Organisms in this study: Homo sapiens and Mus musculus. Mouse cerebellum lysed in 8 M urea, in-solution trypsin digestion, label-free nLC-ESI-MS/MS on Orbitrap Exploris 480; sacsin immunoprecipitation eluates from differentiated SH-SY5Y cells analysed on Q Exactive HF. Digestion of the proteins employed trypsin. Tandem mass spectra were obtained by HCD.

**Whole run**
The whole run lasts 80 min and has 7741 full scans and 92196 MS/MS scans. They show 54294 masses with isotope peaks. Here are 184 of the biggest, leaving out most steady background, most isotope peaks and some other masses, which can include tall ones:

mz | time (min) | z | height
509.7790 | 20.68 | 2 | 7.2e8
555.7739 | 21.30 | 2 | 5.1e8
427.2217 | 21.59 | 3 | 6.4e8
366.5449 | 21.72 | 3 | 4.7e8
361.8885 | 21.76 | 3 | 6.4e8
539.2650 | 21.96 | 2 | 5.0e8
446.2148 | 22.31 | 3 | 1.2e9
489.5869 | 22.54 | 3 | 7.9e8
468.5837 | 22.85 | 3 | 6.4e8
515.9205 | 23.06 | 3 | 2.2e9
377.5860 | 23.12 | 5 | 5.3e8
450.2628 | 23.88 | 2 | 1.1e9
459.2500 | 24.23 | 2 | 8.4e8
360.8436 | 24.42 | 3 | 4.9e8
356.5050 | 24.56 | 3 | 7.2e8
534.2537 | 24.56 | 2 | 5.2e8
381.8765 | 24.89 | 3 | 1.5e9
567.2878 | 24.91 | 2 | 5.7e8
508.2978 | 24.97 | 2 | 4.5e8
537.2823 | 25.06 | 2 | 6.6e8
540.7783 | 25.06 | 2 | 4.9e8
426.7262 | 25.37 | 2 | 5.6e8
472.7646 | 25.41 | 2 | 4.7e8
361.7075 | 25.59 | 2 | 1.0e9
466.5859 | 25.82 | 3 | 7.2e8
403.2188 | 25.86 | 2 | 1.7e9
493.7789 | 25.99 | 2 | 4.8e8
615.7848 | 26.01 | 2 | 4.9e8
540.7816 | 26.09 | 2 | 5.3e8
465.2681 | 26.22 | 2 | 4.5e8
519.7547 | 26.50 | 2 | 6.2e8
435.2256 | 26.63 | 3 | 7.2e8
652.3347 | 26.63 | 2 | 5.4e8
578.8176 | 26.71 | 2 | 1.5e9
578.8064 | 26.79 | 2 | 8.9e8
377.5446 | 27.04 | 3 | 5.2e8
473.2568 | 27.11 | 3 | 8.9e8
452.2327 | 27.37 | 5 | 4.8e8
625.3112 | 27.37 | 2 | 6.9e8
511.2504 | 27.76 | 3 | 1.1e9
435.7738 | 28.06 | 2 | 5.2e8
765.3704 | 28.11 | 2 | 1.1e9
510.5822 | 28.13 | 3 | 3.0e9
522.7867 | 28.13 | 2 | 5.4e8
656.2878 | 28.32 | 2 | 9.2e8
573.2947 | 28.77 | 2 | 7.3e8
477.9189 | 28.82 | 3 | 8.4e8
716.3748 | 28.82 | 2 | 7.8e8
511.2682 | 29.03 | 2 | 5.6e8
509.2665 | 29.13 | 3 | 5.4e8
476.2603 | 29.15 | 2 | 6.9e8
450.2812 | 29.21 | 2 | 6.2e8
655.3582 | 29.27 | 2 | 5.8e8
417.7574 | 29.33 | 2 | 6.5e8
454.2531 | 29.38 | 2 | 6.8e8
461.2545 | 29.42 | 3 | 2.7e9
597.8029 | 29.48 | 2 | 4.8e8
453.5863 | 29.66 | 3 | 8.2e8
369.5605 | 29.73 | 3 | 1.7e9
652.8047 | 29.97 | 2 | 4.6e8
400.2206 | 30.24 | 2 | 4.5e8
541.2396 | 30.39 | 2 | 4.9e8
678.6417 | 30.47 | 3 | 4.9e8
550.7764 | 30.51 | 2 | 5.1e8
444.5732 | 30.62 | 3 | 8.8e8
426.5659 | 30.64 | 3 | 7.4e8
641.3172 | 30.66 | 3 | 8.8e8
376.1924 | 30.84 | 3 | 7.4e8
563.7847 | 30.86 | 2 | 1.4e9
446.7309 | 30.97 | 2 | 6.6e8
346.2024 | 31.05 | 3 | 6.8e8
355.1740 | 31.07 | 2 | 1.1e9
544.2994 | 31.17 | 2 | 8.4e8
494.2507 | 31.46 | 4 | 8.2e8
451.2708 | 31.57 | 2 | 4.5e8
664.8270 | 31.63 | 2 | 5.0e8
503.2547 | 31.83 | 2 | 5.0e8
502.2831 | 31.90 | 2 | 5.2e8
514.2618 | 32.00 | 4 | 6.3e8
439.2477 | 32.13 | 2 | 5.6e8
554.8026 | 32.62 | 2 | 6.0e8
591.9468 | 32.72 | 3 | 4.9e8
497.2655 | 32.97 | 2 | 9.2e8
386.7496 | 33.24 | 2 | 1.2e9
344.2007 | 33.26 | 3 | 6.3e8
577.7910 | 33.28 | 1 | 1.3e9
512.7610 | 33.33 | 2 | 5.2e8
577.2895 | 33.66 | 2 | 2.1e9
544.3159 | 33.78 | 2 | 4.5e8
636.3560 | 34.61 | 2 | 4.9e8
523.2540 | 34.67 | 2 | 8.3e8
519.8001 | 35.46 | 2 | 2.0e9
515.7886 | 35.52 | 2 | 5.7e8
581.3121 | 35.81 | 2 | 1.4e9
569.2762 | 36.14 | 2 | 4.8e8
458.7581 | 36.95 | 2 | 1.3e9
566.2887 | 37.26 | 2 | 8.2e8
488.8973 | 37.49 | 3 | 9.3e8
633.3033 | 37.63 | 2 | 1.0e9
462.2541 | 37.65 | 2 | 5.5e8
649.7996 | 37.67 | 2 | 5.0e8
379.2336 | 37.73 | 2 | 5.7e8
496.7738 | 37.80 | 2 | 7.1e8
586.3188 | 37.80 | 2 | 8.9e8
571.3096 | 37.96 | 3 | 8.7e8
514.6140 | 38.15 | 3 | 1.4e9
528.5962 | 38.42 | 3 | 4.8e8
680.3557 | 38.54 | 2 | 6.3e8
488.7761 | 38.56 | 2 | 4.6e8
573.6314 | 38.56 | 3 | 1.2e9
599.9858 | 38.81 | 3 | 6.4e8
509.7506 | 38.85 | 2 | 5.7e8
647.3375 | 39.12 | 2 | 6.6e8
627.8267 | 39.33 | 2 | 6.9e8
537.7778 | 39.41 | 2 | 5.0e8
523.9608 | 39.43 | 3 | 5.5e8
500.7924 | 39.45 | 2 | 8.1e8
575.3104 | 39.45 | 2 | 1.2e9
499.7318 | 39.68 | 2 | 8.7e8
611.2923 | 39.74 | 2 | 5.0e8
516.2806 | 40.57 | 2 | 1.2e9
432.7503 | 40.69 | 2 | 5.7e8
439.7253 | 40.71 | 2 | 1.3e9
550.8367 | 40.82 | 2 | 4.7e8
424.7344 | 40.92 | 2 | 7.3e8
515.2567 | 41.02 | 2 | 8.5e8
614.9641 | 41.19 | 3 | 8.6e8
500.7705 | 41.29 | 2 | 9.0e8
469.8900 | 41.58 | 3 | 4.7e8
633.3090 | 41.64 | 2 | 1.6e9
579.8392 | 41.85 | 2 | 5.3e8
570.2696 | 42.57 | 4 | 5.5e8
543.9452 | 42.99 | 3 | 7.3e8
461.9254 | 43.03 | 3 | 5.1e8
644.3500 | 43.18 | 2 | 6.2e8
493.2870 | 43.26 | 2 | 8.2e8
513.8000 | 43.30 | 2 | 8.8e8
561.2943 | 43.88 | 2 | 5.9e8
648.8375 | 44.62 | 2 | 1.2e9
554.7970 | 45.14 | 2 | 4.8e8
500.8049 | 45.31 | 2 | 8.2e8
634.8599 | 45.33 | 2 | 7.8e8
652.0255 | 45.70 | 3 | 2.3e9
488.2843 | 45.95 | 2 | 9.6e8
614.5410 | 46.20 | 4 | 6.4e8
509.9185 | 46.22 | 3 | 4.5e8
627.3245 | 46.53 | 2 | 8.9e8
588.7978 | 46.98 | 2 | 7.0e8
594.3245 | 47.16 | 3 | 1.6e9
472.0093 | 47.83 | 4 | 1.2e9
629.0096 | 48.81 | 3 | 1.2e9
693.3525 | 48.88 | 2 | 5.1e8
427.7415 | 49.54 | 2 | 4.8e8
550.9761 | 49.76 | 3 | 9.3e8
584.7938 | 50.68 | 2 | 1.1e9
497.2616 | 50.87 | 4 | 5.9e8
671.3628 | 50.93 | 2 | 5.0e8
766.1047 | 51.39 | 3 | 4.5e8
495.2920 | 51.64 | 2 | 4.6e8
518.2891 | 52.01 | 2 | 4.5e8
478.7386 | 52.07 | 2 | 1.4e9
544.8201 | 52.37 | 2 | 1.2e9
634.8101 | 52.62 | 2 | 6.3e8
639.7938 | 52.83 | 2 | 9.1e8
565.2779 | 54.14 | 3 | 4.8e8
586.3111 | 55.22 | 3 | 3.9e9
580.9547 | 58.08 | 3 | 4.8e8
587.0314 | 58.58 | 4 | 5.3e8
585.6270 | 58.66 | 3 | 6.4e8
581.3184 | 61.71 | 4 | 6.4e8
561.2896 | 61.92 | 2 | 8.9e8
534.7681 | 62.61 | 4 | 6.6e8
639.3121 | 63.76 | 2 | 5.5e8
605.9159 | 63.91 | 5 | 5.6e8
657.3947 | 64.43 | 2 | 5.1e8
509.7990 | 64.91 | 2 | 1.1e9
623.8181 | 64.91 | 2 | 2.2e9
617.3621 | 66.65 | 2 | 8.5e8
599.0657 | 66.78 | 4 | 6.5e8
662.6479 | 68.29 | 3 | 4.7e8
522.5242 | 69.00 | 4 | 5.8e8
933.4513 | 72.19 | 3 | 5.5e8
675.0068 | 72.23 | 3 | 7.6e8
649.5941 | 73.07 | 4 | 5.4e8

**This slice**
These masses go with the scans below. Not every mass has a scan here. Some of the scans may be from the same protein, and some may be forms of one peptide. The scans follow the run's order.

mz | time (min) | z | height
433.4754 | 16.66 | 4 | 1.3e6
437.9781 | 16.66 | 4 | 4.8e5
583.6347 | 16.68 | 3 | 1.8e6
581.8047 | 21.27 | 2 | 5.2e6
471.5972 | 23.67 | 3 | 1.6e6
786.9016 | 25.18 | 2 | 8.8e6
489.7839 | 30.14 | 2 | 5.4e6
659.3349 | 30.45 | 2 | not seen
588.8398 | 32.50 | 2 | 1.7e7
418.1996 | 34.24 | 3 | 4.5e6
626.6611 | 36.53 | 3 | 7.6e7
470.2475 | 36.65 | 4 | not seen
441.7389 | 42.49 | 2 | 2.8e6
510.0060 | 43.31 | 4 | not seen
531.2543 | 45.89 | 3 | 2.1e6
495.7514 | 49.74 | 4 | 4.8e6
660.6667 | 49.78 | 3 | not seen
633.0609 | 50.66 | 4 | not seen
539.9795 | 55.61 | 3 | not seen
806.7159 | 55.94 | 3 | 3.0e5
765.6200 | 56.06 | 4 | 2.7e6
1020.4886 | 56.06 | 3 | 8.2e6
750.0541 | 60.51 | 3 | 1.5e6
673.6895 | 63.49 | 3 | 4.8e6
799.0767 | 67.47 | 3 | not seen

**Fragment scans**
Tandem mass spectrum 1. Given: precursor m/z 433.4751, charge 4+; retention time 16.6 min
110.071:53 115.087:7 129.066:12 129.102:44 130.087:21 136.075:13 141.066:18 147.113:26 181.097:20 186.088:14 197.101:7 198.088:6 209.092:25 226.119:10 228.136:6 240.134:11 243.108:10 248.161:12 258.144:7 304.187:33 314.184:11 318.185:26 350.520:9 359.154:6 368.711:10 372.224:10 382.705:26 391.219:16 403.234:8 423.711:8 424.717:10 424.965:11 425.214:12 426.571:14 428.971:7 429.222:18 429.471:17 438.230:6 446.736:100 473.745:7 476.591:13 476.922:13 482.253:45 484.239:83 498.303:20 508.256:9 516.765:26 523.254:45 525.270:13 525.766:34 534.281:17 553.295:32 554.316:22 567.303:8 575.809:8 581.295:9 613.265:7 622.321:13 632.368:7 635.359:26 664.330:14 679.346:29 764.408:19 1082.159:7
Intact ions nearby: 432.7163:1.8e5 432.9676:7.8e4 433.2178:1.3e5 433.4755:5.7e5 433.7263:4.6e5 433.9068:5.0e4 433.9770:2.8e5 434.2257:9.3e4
Assignment: LRVEHEQASQPTPE(-18.01)K (prob. 65%); LRVEHEQASQPT(-18.01)PEK (prob. 20%)
Positional isomers that this scan does not fully resolve.
What each peak is for the leading candidate:
110.071  immonium H
129.102  y1-H2O
130.087  y1-NH3
147.113  y1
181.097  int PE(-18.01)-CO
209.092  int PE(-18.01)
226.119  int QP
240.134  y2-H2O
258.144  y2
318.185  b5²⁺
382.705  b6²⁺
428.971  precursor-H2O⁴⁺
429.222  precursor-NH3⁴⁺
429.471  precursor-NH3⁴⁺ M+1
438.230  y4-H2O
446.736  b7²⁺
473.745  b8-NH3²⁺
482.253  b8²⁺
484.239  y9²⁺
498.303  b4
516.765  b9-H2O²⁺
525.766  b9²⁺
553.295  y5
635.359  b5
664.330  y6-NH3
764.408  b6

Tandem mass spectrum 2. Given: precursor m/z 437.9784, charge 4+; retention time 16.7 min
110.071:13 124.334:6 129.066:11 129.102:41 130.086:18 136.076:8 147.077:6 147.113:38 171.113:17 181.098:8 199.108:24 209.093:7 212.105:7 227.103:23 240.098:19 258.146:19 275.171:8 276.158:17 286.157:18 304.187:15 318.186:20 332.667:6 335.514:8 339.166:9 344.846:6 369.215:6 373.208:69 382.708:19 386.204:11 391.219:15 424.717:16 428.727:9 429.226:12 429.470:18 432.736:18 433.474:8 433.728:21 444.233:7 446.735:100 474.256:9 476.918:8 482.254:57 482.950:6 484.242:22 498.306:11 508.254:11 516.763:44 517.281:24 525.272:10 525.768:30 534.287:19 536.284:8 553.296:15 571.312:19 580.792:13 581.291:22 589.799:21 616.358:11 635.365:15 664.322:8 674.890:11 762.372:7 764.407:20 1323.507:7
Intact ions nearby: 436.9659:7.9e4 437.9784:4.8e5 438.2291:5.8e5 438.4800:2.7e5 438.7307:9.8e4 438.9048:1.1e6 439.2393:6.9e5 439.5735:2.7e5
Assignment: LRVEHEQASQPTPEK (prob. 99%)
What each peak is:
110.071  immonium H
129.102  y1-H2O
130.086  y1-NH3
147.113  y1
171.113  int PT-CO
181.098  int PT-H2O
199.108  int PT
209.093  int PE-H2O
227.103  int PE
258.146  y2-H2O
276.158  y2
286.157  y5²⁺
318.186  b5²⁺
373.208  y3
382.708  b6²⁺
429.226  y8²⁺
433.474  precursor-H2O⁴⁺
433.728  precursor-NH3⁴⁺
446.735  b7²⁺
474.256  y4
482.254  b8²⁺
484.242  y9-H2O²⁺
498.306  b4
516.763  b9-H2O²⁺
525.768  b9²⁺
553.296  y5-H2O
571.312  y5
580.792  b10-H2O²⁺
581.291  b10-NH3²⁺
589.799  b10²⁺
635.365  b5
764.407  b6

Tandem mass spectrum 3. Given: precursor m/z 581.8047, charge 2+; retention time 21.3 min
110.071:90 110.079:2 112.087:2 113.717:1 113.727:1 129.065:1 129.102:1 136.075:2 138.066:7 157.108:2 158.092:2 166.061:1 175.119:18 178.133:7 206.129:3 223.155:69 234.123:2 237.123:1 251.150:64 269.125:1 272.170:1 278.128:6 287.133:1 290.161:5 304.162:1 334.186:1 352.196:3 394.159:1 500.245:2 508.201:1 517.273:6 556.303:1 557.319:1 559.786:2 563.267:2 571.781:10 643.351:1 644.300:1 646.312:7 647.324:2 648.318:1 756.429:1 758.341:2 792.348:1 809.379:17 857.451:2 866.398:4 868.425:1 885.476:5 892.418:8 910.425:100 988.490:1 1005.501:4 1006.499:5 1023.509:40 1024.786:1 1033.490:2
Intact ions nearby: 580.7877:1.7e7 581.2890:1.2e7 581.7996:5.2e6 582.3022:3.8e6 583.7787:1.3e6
Assignment: RGTTVQLECR (prob. 85%)
What each peak is:
112.087  immonium R-NH3
157.108  y1-H2O
158.092  y1-NH3
175.119  y1
278.128  y2
643.351  b6
648.318  y5
756.429  b7
885.476  b8
988.490  b9
1006.499  y9

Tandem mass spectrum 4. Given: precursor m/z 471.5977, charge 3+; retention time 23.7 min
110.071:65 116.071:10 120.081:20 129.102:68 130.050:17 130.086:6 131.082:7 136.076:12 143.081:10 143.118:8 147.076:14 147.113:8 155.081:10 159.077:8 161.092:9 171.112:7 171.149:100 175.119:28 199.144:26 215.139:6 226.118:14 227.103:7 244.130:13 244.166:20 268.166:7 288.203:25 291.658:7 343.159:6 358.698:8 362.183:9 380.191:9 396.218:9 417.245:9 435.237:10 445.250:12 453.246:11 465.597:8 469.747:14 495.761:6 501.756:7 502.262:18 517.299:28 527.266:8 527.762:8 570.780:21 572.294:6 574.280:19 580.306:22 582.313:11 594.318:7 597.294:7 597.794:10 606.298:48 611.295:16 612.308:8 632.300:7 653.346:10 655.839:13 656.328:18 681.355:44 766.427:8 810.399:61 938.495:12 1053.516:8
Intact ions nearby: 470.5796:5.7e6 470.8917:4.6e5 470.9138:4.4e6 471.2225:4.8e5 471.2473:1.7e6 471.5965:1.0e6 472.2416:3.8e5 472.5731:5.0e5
Assignment: ELHPGLLAHQAAR (prob. 99%)
What each peak is:
110.071  immonium H
175.119  y1
215.139  a2
291.658  y5²⁺
362.183  b3-H2O
380.191  b3
445.250  y4
465.597  precursor-H2O³⁺
517.299  y10²⁺
582.313  y5
653.346  y6
766.427  y7

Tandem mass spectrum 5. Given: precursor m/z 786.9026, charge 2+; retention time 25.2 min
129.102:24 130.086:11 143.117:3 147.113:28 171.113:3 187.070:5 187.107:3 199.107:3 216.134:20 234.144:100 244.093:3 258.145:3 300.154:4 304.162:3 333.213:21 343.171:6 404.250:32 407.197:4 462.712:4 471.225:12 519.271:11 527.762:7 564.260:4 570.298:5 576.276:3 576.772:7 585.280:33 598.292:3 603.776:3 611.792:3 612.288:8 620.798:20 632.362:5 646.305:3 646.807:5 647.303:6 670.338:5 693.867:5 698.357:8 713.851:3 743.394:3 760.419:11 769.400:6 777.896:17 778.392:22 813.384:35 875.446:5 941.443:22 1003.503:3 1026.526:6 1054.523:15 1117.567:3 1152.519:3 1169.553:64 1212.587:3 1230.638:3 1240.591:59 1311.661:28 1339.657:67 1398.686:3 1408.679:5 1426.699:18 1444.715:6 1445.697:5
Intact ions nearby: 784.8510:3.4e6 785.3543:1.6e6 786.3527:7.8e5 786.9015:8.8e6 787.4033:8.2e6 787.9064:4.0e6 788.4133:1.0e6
Assignment: GERLNQDQLDAVSK (prob. 99%)
What each peak is:
129.102  y1-H2O
130.086  y1-NH3
143.117  int AV-CO
147.113  y1
171.113  int AV
187.070  b2
187.107  int VS
216.134  y2-H2O
234.144  y2
244.093  int QD
258.145  int AVS
300.154  int LDA
333.213  y3
343.171  b3
404.250  y4
407.197  b7²⁺
462.712  b8-NH3²⁺
471.225  b8²⁺
527.762  b9²⁺
570.298  b5
576.276  b10-H2O²⁺
576.772  b10-NH3²⁺
585.280  b10²⁺
611.792  b11-H2O²⁺
612.288  b11-NH3²⁺
620.798  b11²⁺
632.362  y6
670.338  b12²⁺
693.867  y12²⁺
698.357  b6
713.851  b13²⁺
743.394  y7-NH3
760.419  y7
777.896  precursor-H2O²⁺
778.392  precursor-NH3²⁺
813.384  b7
875.446  y8
941.443  b8
1003.503  y9
1026.526  a9
1054.523  b9
1152.519  b10-NH3
1169.553  b10
1230.638  y11
1240.591  b11
1311.661  a12
1339.657  b12
1408.679  b13-H2O
1426.699  b13

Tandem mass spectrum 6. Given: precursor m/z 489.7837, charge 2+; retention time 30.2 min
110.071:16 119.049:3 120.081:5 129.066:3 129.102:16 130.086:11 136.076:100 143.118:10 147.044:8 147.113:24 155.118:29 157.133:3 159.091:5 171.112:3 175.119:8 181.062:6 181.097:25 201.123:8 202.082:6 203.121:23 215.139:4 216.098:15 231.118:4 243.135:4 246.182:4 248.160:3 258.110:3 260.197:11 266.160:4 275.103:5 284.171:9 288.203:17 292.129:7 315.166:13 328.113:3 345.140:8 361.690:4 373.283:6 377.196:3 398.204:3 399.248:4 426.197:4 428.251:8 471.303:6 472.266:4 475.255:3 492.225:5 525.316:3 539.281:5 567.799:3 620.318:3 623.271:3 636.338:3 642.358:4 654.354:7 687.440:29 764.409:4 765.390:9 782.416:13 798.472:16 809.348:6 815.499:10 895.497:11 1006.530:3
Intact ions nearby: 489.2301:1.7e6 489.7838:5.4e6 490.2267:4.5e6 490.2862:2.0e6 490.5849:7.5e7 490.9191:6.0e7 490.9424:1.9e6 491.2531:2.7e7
Assignment: YQSNIIIK (prob. 99%)
What each peak is:
129.102  y1-H2O
130.086  y1-NH3
136.076  immonium Y
147.113  y1
260.197  y2
275.103  b2-NH3
292.129  b2
315.166  int SNI
373.283  y3
399.248  y7-H2O²⁺
428.251  int SNII
687.440  y6
798.472  y7-NH3
815.499  y7
Likely also present: VMSQEIQEQLHK/3 at m/z 490.58, with b2 231.118, y2 284.171, y4 525.316, y5 654.354, y6 782.416, y7 895.497

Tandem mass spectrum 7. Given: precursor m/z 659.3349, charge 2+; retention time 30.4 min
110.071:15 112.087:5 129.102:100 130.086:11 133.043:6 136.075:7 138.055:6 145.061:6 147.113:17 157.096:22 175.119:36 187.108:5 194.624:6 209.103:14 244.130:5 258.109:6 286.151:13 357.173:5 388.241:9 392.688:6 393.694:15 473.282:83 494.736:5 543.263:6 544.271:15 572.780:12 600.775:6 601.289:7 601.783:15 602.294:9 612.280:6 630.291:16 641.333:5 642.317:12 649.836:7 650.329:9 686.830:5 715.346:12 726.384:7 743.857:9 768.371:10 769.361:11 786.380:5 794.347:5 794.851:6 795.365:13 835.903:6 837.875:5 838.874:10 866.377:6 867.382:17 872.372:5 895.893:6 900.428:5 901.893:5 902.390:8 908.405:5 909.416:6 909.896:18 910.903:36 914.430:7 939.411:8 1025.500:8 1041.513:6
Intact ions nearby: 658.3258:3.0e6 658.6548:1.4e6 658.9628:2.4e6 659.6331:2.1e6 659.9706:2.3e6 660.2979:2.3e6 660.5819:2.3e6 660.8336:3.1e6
Assignment: HAIC(+57.02)EIAVNYK (prob. 60%)
What each peak is:
110.071  immonium H
129.102  y1-H2O
130.086  y1-NH3
133.043  immonium C(cam)
136.075  immonium Y
147.113  y1
209.103  b2
650.329  precursor-H2O²⁺

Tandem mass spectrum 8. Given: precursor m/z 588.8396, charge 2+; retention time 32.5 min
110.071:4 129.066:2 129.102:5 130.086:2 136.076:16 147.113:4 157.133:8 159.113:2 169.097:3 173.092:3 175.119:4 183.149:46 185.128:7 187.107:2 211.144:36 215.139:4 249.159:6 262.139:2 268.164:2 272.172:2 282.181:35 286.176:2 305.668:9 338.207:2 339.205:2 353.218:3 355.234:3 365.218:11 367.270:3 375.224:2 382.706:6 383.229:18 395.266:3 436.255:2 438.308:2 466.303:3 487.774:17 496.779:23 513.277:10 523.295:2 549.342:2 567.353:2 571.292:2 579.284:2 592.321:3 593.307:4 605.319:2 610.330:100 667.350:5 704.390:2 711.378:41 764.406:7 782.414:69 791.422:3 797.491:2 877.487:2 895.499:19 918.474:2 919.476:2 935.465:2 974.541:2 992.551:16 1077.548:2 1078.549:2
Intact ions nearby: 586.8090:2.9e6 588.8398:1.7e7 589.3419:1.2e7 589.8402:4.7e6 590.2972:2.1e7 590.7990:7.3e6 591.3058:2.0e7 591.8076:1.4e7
Assignment: LAPLATPPGSPR (prob. 99%)
What each peak is:
157.133  a2
169.097  int AP
173.092  int AT
175.119  y1
183.149  int PL-CO
185.128  b2
211.144  int PL
268.164  int LAT-H2O
272.172  y2
282.181  b3
286.176  int LAT
305.668  y6²⁺
353.218  int APLA
367.270  a4
382.706  y8-H2O²⁺
383.229  int PLAT
395.266  b4
438.308  a5
466.303  b5
487.774  y10-H2O²⁺
496.779  y10²⁺
513.277  y5
523.295  y11-H2O²⁺
549.342  b6-H2O
567.353  b6
592.321  y6-H2O
593.307  y6-NH3
610.330  y6
711.378  y7
764.406  y8-H2O
782.414  y8
877.487  y9-H2O
895.499  y9
974.541  y10-H2O
992.551  y10

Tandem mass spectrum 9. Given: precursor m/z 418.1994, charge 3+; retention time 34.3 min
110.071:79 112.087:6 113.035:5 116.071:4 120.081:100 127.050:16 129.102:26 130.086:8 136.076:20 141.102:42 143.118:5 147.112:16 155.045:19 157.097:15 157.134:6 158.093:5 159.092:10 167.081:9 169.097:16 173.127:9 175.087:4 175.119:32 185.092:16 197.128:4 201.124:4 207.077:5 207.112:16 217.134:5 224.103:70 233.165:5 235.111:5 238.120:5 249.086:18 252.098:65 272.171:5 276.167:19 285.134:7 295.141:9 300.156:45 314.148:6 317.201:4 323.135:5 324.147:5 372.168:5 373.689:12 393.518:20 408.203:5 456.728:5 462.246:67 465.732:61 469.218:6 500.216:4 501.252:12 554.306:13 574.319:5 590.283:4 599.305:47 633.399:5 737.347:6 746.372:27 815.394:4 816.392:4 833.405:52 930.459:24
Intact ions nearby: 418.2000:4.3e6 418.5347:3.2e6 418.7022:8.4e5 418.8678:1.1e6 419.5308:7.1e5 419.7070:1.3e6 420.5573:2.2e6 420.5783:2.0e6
Assignment: GN(-17.03)PAPSFHWTR (prob. 75%)
What each peak is:
110.071  immonium H
112.087  immonium R-NH3
120.081  immonium F
127.050  a2
141.102  int PA-CO
155.045  b2
157.097  int PS-CO
158.093  y1-NH3
159.092  immonium W
167.081  int PS-H2O
169.097  int PA
175.119  y1
185.092  int PS
224.103  a3
252.098  b3
276.167  y2
285.134  int FH
295.141  a4
300.156  y4²⁺
323.135  b4
324.147  int HW
372.168  int SFH
373.689  y5²⁺
408.203  y6-H2O²⁺
456.728  y7-H2O²⁺
462.246  y3
465.732  y7²⁺
469.218  int PSFH
501.252  y8²⁺
599.305  y4
746.372  y5
815.394  y6-H2O
816.392  y6-H2O M+1
833.405  y6
930.459  y7

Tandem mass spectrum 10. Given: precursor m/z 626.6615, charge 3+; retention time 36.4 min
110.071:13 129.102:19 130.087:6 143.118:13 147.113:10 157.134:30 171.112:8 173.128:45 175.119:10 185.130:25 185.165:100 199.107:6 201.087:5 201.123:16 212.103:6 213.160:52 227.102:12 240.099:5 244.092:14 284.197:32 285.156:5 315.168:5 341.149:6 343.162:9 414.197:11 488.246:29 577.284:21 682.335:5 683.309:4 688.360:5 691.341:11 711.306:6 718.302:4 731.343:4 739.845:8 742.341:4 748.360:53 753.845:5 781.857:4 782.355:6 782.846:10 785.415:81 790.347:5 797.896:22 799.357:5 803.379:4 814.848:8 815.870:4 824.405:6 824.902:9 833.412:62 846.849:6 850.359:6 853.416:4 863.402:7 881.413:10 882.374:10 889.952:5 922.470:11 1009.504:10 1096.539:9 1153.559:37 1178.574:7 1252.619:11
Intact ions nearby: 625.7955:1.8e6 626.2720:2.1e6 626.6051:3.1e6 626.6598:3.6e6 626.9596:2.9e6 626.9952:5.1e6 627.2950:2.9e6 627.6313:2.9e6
Assignment: VIAVNEVGSSHPSLPSER (prob. 99%)
What each peak is:
110.071  immonium H
143.118  int AV-CO
157.134  int IA-CO
171.112  int AV
173.128  int SL-CO
175.119  y1
185.130  int IA
185.165  a2
201.123  int SL
213.160  b2
244.092  int NE
284.197  b3
285.156  int AVN
343.162  int VNE
414.197  int AVNE
488.246  y4
577.284  y11²⁺
682.335  y13-H2O²⁺
688.360  y6
691.341  y13²⁺
739.845  y14-NH3²⁺
748.360  y14²⁺
785.415  y7
797.896  y15²⁺
824.405  y16-H2O²⁺
824.902  y16-NH3²⁺
833.412  y16²⁺
889.952  y17²⁺
922.470  y8
1009.504  y9
1096.539  y10
1153.559  y11
1252.619  y12

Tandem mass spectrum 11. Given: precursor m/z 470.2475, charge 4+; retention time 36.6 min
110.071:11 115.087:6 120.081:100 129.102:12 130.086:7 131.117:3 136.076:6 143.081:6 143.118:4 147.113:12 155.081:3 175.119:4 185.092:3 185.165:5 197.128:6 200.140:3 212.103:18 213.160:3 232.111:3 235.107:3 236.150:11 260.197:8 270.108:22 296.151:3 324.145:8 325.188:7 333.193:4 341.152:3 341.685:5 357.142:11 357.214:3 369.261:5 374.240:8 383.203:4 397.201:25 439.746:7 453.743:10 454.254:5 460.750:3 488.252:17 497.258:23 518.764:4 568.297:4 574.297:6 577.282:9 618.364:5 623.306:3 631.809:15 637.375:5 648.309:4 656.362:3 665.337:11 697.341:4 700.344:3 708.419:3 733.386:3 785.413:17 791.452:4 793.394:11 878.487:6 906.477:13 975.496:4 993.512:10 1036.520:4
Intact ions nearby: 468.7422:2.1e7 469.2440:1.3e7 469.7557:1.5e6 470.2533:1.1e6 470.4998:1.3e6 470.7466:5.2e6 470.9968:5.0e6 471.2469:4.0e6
Same neutral mass as scan 10, at another charge and at about the same time. Recurring here: scan 10's b2, y1, y4, y7 and y11²⁺.
Assignment: VIAVNEVGSSHPSLPSER (prob. 90%)
What each peak is:
110.071  immonium H
175.119  y1
185.165  a2
213.160  b2
488.252  y4
577.282  y11²⁺
785.413  y7

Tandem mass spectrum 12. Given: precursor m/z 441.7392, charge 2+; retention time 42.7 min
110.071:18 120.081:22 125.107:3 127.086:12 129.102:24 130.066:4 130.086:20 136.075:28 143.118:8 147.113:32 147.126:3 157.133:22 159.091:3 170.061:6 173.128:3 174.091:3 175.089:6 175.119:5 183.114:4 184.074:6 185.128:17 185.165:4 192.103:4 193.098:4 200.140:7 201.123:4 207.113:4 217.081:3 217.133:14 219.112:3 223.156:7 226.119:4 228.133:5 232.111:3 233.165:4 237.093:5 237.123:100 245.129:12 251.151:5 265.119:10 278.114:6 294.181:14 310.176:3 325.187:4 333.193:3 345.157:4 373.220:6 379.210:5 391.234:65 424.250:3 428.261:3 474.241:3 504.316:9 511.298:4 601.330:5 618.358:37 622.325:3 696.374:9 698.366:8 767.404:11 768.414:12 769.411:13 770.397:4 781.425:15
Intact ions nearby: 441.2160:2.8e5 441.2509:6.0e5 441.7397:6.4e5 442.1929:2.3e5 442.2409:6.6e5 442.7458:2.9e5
Assignment: TYNLPFK (prob. 99%)
What each peak is:
120.081  immonium F
129.102  y1-H2O
130.086  y1-NH3
136.075  immonium Y
147.113  y1
200.140  int NL-CO
217.133  int PF-CO
228.133  int NL
237.123  a2
245.129  int PF
265.119  b2
278.114  int YN
294.181  y2
325.187  int NLP
391.234  y3
474.241  b4-H2O
504.316  y4
601.330  y5-NH3
618.358  y5
781.425  y6

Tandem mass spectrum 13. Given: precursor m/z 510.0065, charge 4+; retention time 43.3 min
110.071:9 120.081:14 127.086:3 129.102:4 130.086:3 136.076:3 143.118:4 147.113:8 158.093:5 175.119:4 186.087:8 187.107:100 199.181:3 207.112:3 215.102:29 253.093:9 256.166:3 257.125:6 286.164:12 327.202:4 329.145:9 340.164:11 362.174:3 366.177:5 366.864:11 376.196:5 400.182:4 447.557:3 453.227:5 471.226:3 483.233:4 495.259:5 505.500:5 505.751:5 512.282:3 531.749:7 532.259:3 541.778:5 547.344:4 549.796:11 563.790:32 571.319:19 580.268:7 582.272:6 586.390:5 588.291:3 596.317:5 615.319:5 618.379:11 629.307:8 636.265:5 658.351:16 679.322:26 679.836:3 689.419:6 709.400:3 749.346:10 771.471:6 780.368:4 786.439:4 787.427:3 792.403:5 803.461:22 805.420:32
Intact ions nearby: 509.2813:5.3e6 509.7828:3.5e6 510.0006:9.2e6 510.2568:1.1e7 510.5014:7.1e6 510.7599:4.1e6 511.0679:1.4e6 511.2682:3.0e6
Assignment: DHIVDPRDNILIEC(+57.02)EAK (prob. 90%)
What each peak is:
110.071  immonium H
129.102  y1-H2O
130.086  y1-NH3
147.113  y1
253.093  b2
366.177  b3
505.500  precursor-H2O⁴⁺
505.751  precursor-NH3⁴⁺
531.749  b9²⁺
580.268  b5
588.291  b10²⁺
636.265  y5
749.346  y6

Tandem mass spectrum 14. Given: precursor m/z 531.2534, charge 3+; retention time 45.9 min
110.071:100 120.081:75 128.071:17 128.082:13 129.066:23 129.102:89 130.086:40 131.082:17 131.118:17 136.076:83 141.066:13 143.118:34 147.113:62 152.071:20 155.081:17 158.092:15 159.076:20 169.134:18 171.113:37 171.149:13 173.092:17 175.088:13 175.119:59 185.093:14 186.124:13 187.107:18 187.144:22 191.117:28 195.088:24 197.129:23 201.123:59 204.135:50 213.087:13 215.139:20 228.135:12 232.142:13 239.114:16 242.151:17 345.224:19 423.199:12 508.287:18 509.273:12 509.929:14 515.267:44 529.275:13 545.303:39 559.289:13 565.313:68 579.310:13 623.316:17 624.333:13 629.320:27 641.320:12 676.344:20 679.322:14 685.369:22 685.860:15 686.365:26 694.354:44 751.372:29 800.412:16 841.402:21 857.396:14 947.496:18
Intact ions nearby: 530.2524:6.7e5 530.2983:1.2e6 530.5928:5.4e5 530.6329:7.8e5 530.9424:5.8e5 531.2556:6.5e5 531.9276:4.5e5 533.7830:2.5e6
Assignment: DLGHTVQM(+15.99)EGYLGR (prob. 99%)
What each peak is:
110.071  immonium H
136.076  immonium Y
158.092  y1-NH3
175.119  y1
201.123  a2
232.142  y2
345.224  y3
423.199  b4
508.287  y4
565.313  y5
623.316  b6
676.344  y6-H2O
694.354  y6
751.372  b7
841.402  y7

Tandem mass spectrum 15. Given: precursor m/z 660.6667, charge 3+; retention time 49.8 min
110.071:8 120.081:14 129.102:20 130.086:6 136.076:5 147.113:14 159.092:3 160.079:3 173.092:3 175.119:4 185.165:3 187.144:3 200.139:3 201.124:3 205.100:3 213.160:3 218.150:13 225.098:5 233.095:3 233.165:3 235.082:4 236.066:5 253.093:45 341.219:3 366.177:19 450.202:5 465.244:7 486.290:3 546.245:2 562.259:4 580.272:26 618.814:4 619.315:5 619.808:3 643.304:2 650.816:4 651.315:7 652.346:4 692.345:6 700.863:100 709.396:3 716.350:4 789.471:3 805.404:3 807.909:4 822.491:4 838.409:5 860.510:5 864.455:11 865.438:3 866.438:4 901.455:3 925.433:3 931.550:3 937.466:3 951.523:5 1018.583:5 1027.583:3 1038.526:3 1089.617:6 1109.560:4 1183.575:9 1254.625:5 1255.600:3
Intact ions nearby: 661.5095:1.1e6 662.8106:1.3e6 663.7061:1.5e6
Against scan 13, this peptide measures about 57.02 Da lighter. The peaks in common include scan 13's b2, b3, b5 and y1.
Assignment: DHIVDPRDNILIECEAK (prob. 99%)
What each peak is:
110.071  immonium H
129.102  y1-H2O
130.086  y1-NH3
147.113  y1
185.165  int IV-CO
200.139  y2-H2O
201.124  y2-NH3
213.160  int IV
218.150  y2
225.098  a2
235.082  b2-H2O
253.093  b2
341.219  int NIL
366.177  b3
450.202  y4
465.244  b4
562.259  b5-H2O
580.272  b5
692.345  y12-NH3²⁺
700.863  y12²⁺
709.396  int PRDNIL
807.909  y14²⁺
864.455  y15²⁺

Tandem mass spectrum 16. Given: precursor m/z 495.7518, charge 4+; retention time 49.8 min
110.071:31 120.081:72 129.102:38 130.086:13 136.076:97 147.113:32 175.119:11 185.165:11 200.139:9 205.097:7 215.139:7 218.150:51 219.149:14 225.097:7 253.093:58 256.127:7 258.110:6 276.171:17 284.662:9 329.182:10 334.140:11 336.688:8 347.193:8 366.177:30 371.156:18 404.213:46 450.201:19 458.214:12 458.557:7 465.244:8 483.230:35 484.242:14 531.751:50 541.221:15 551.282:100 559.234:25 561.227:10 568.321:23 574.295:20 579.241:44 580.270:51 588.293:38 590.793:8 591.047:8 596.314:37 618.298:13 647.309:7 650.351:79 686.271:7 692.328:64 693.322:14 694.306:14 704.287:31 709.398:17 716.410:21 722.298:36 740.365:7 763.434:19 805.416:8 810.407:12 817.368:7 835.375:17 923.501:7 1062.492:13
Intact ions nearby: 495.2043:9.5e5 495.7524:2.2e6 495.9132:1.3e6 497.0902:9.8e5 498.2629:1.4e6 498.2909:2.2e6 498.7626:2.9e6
Same neutral mass as scan 15, at another charge and at about the same time. The peaks in common include that scan's b2, b3, b4, b5, y1, y2 and y4.
Assignment: DHIVDPRDNILIECEAK (prob. 99%)
What each peak is:
110.071  immonium H
129.102  y1-H2O
130.086  y1-NH3
147.113  y1
200.139  y2-H2O
218.150  y2
225.097  a2
253.093  b2
329.182  y3-H2O
347.193  y3
366.177  b3
450.201  y4
465.244  b4
483.230  int PRDN
531.751  b9²⁺
579.241  y5
580.270  b5
588.293  b10²⁺
596.314  int PRDNI
692.328  y6
709.398  int PRDNIL
805.416  y7
1062.492  b9

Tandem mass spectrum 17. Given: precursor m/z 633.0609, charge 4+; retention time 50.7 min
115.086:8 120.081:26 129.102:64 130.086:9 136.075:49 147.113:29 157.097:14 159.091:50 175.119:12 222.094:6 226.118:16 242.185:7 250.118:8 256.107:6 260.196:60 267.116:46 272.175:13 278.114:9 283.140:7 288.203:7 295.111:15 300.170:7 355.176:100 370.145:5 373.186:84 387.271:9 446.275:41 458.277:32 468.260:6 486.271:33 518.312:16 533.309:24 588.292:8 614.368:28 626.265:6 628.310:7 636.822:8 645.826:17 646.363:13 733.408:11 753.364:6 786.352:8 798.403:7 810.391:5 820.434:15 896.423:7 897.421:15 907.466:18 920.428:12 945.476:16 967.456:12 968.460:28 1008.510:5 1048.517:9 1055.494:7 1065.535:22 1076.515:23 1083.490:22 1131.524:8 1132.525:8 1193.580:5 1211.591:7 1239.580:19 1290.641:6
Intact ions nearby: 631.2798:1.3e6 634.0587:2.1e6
Assignment: GVAERTPSFMYPQGTSSSQMVLR (prob. 99%)
What each peak is:
120.081  immonium F
129.102  a2
136.075  immonium Y
157.097  b2
175.119  y1
283.140  int PQG
288.203  y2
387.271  y3
518.312  y4
588.292  y11-H2O²⁺
626.265  int PSFMY
636.822  y12-H2O²⁺
645.826  y12²⁺
646.363  y5
733.408  y6
798.403  b8
820.434  y7
907.466  y8
945.476  b9
1008.510  y9
1048.517  y10-NH3
1065.535  y10
1076.515  b10
1193.580  y11
1211.591  a11
1239.580  b11
1290.641  y12

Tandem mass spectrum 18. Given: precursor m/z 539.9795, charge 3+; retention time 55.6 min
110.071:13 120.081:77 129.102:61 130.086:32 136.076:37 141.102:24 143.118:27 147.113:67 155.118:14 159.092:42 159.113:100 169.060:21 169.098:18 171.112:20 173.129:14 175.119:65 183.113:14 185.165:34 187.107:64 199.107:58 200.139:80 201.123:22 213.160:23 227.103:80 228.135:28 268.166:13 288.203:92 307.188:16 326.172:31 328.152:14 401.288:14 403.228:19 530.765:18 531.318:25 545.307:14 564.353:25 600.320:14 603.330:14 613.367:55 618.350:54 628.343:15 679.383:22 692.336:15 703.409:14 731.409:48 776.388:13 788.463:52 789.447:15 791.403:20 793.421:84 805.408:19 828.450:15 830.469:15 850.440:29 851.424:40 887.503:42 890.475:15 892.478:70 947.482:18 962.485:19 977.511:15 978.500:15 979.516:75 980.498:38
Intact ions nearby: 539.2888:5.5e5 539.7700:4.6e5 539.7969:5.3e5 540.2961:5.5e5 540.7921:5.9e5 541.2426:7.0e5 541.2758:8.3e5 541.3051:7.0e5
Assignment: SRSLSSIVGLSGVSLR (prob. 90%)
What each peak is:
175.119  y1
288.203  y2
531.318  y5
600.320  b6-H2O
618.350  y6
679.383  y14-NH3²⁺
703.409  a7
731.409  b7
788.463  y8
830.469  b8
887.503  b9

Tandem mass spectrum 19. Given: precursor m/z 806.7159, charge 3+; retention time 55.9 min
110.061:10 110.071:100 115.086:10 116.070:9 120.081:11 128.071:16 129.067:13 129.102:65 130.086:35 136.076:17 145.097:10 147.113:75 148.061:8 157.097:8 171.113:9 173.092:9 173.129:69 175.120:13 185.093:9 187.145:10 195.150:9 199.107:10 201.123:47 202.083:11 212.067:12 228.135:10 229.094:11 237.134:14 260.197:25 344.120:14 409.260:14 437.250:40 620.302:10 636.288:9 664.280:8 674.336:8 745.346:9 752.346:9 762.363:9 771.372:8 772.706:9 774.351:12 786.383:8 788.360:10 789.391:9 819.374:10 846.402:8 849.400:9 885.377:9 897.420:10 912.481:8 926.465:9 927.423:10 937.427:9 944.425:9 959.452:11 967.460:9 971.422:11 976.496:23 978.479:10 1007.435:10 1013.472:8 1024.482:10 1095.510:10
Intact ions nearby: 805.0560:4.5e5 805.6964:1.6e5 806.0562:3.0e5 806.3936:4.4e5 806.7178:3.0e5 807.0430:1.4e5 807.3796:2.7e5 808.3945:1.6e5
Assignment: no peptide assigned

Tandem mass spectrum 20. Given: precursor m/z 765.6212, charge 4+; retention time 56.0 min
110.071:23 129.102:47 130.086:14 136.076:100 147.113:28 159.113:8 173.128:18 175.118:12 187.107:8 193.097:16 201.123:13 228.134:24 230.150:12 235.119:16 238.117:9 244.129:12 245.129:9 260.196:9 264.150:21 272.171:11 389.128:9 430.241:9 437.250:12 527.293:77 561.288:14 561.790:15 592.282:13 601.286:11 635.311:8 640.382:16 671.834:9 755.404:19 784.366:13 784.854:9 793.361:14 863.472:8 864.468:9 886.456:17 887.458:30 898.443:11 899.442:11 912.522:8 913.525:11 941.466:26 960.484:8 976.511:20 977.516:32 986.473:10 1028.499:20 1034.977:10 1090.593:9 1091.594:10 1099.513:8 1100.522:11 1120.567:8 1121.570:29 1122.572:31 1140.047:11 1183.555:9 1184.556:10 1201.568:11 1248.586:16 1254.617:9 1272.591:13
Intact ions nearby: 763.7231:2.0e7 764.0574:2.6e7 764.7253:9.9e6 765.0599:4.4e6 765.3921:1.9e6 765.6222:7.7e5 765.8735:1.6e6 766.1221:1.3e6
Assignment: VQAENDFGKGPEPDTIIGYSGEDLPSAPR (prob. 90%)
What each peak is:
136.076  immonium Y
175.118  y1
228.134  b2
264.150  y5²⁺
272.171  y2
389.128  int SGED
430.241  y4
527.293  y5
640.382  y6
755.404  y7
784.854  b15-NH3²⁺
793.361  b15²⁺
941.466  y9
1028.499  y10
1248.586  y12
1272.591  b12

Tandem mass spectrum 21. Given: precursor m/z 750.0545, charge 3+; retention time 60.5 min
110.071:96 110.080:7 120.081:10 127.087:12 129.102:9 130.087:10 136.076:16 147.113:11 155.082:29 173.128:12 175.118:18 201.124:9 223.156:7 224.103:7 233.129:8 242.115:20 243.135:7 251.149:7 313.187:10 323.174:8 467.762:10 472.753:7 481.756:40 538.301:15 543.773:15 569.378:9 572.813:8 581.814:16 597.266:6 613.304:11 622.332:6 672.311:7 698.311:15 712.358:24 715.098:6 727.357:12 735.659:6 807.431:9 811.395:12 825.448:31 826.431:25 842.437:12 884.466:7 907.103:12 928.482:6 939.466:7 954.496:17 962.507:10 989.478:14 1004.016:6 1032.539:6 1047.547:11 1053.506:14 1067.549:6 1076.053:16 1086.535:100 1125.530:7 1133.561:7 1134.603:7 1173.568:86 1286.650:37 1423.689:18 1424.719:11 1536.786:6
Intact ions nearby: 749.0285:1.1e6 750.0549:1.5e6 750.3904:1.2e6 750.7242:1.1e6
Assignment: PGSVNSAVLHLSPYVNYQFR (prob. 99%)
What each peak is:
110.071  immonium H
120.081  immonium F
127.087  a2
136.076  immonium Y
155.082  b2
173.128  int LS-CO
175.118  y1
201.124  int LS
223.156  int LH-CO
224.103  b3-H2O
242.115  b3
251.149  int LH
323.174  b4-H2O
472.753  b10-H2O²⁺
481.756  b10²⁺
538.301  b11²⁺
543.773  y8²⁺
572.813  b12-H2O²⁺
581.814  b12²⁺
613.304  b7
712.358  b8
727.357  y5
807.431  b9-H2O
825.448  b9
826.431  y6
954.496  y16²⁺
962.507  b10
989.478  y7
1004.016  y17²⁺
1047.547  y18²⁺
1067.549  y19-NH3²⁺
1076.053  y19²⁺
1086.535  y8
1173.568  y9
1286.650  y10
1423.689  y11
1536.786  y12

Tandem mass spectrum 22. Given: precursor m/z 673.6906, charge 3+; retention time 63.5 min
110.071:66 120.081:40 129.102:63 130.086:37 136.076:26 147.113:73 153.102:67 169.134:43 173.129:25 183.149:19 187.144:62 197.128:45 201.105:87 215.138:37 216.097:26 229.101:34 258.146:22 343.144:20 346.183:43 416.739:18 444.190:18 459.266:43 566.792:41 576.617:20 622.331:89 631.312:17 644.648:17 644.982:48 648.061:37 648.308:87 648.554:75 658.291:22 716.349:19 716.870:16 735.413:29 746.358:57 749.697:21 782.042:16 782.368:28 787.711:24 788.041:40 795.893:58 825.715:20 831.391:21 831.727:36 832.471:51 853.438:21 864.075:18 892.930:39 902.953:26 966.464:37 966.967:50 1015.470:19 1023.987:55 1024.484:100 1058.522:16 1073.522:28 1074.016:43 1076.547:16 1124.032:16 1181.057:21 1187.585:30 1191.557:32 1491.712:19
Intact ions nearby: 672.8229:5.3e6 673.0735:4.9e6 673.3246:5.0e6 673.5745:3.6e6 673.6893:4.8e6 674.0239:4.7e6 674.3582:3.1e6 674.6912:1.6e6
Assignment: LTVSWLKDDEPLYIGNR (prob. 99%)
What each peak is:
136.076  immonium Y
187.144  a2
197.128  b2-H2O
215.138  b2
346.183  y3
416.739  y7²⁺
459.266  y4
622.331  y5
716.870  y12²⁺
735.413  y6
832.471  y7
853.438  y14²⁺
902.953  y15²⁺
1058.522  y9-H2O
1076.547  y9
1187.585  b10
1191.557  y10

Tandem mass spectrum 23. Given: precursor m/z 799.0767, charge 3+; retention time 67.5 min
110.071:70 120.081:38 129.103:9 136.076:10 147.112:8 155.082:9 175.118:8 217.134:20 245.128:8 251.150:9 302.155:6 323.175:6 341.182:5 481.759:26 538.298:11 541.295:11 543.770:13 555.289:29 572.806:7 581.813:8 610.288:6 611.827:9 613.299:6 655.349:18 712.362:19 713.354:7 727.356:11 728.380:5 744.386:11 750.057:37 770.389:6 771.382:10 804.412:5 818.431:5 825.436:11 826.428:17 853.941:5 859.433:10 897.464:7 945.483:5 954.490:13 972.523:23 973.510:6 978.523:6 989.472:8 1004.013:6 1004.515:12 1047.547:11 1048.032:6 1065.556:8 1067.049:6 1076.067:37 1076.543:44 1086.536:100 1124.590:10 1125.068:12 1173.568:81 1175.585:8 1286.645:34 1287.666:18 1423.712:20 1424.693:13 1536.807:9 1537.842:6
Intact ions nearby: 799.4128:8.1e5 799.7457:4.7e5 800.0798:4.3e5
Relative to scan 21, this peptide measures about 147.07 Da heavier. The peaks in common include that scan's y9, y10, y11, y12, y16²⁺, y17²⁺, y18²⁺ and y19²⁺. Moved by the same mass, divided by the ion's charge: that scan's b2 to 302.155 (b3 here), b8 to 859.433 (b9 here), b9 to 972.523 (b10 here), b10²⁺ to 555.289 (b11²⁺ here), b11²⁺ to 611.827 (b12²⁺ here).
Assignment: FPGSVNSAVLHLSPYVNYQFR (prob. 99%)
What each peak is:
110.071  immonium H
120.081  immonium F
136.076  immonium Y
155.082  int PG
175.118  y1
217.134  a2
245.128  b2
251.150  int LH
302.155  b3
341.182  int PGSV
543.770  y8²⁺
555.289  b11²⁺
611.827  b12²⁺
613.299  y4
655.349  b13²⁺
712.362  y11²⁺
727.356  y5
750.057  y20³⁺
818.431  y13²⁺
826.428  y6
853.941  y14²⁺
859.433  b9
897.464  y15²⁺
945.483  y16-H2O²⁺
954.490  y16²⁺
972.523  b10
973.510  b18²⁺
989.472  y7
1004.013  y17²⁺
1004.515  y17²⁺ M+1
1047.547  y18²⁺
1067.049  y19-H2O²⁺
1076.067  y19²⁺
1086.536  y8
1124.590  y20²⁺
1173.568  y9
1286.645  y10
1423.712  y11
1536.807  y12

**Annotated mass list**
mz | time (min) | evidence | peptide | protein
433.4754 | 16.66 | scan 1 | LRVEHEQASQPTPE(-18.01)K (site uncertain) | Dtna
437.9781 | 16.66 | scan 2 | LRVEHEQASQPTPEK | Dtna
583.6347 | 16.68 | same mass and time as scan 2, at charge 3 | LRVEHEQASQPTPEK | Dtna
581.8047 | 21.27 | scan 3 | RGTTVQLECR | Nfasc
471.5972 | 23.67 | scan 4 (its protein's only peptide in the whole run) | ELHPGLLAHQAAR | Acap3 (rests on one peptide)
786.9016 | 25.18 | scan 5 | GERLNQDQLDAVSK | Caprin1
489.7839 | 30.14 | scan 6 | YQSNIIIK | Olfm3
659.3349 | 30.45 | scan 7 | HAIC(+57.02)EIAVNYK (uncertain) | Sptb, if the peptide is right
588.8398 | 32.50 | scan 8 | LAPLATPPGSPR | Kcnc3
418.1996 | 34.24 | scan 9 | GN(-17.03)PAPSFHWTR (uncertain) | Nfasc, if the peptide is right
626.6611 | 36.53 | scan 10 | VIAVNEVGSSHPSLPSER | Nfasc
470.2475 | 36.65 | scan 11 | VIAVNEVGSSHPSLPSER | Nfasc
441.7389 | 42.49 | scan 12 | TYNLPFK | Olfm3
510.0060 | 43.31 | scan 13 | DHIVDPRDNILIEC(+57.02)EAK | Nfasc
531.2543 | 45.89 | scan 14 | DLGHTVQM(+15.99)EGYLGR | Sptb
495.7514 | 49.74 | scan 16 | DHIVDPRDNILIECEAK | Nfasc
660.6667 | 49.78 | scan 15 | DHIVDPRDNILIECEAK | Nfasc
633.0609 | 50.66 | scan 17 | GVAERTPSFMYPQGTSSSQMVLR | Nfasc
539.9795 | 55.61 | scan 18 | SRSLSSIVGLSGVSLR | Kcnc3
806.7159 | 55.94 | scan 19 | not assigned | -
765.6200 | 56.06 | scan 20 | VQAENDFGKGPEPDTIIGYSGEDLPSAPR | Nfasc
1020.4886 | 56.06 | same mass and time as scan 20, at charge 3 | VQAENDFGKGPEPDTIIGYSGEDLPSAPR | Nfasc
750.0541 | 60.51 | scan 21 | PGSVNSAVLHLSPYVNYQFR | Nfasc
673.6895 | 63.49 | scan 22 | LTVSWLKDDEPLYIGNR | Nfasc
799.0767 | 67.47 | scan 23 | FPGSVNSAVLHLSPYVNYQFR | Nfasc

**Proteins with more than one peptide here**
- Scans 3, 10, 11, 13, 15, 16, 17, 20, 21, 22 and 23: 8 peptides of Neurofascin (Nfasc, Q810U3). These scans cover residues 50-66, 238-260, 535-544, 553-569, 681-719 and 801-829 of its 1240 residues. Scan 9 may belong here too.
- Scans 6 and 12: 2 peptides of Noelin-3 (Olfm3, P63056). These scans cover residues 283-289 and 307-314 of its 478 residues.
- Scans 8 and 18: 2 peptides of Voltage-gated potassium channel KCNC3 (Kcnc3, Q63959). These scans cover residues 729-756 of its 769 residues.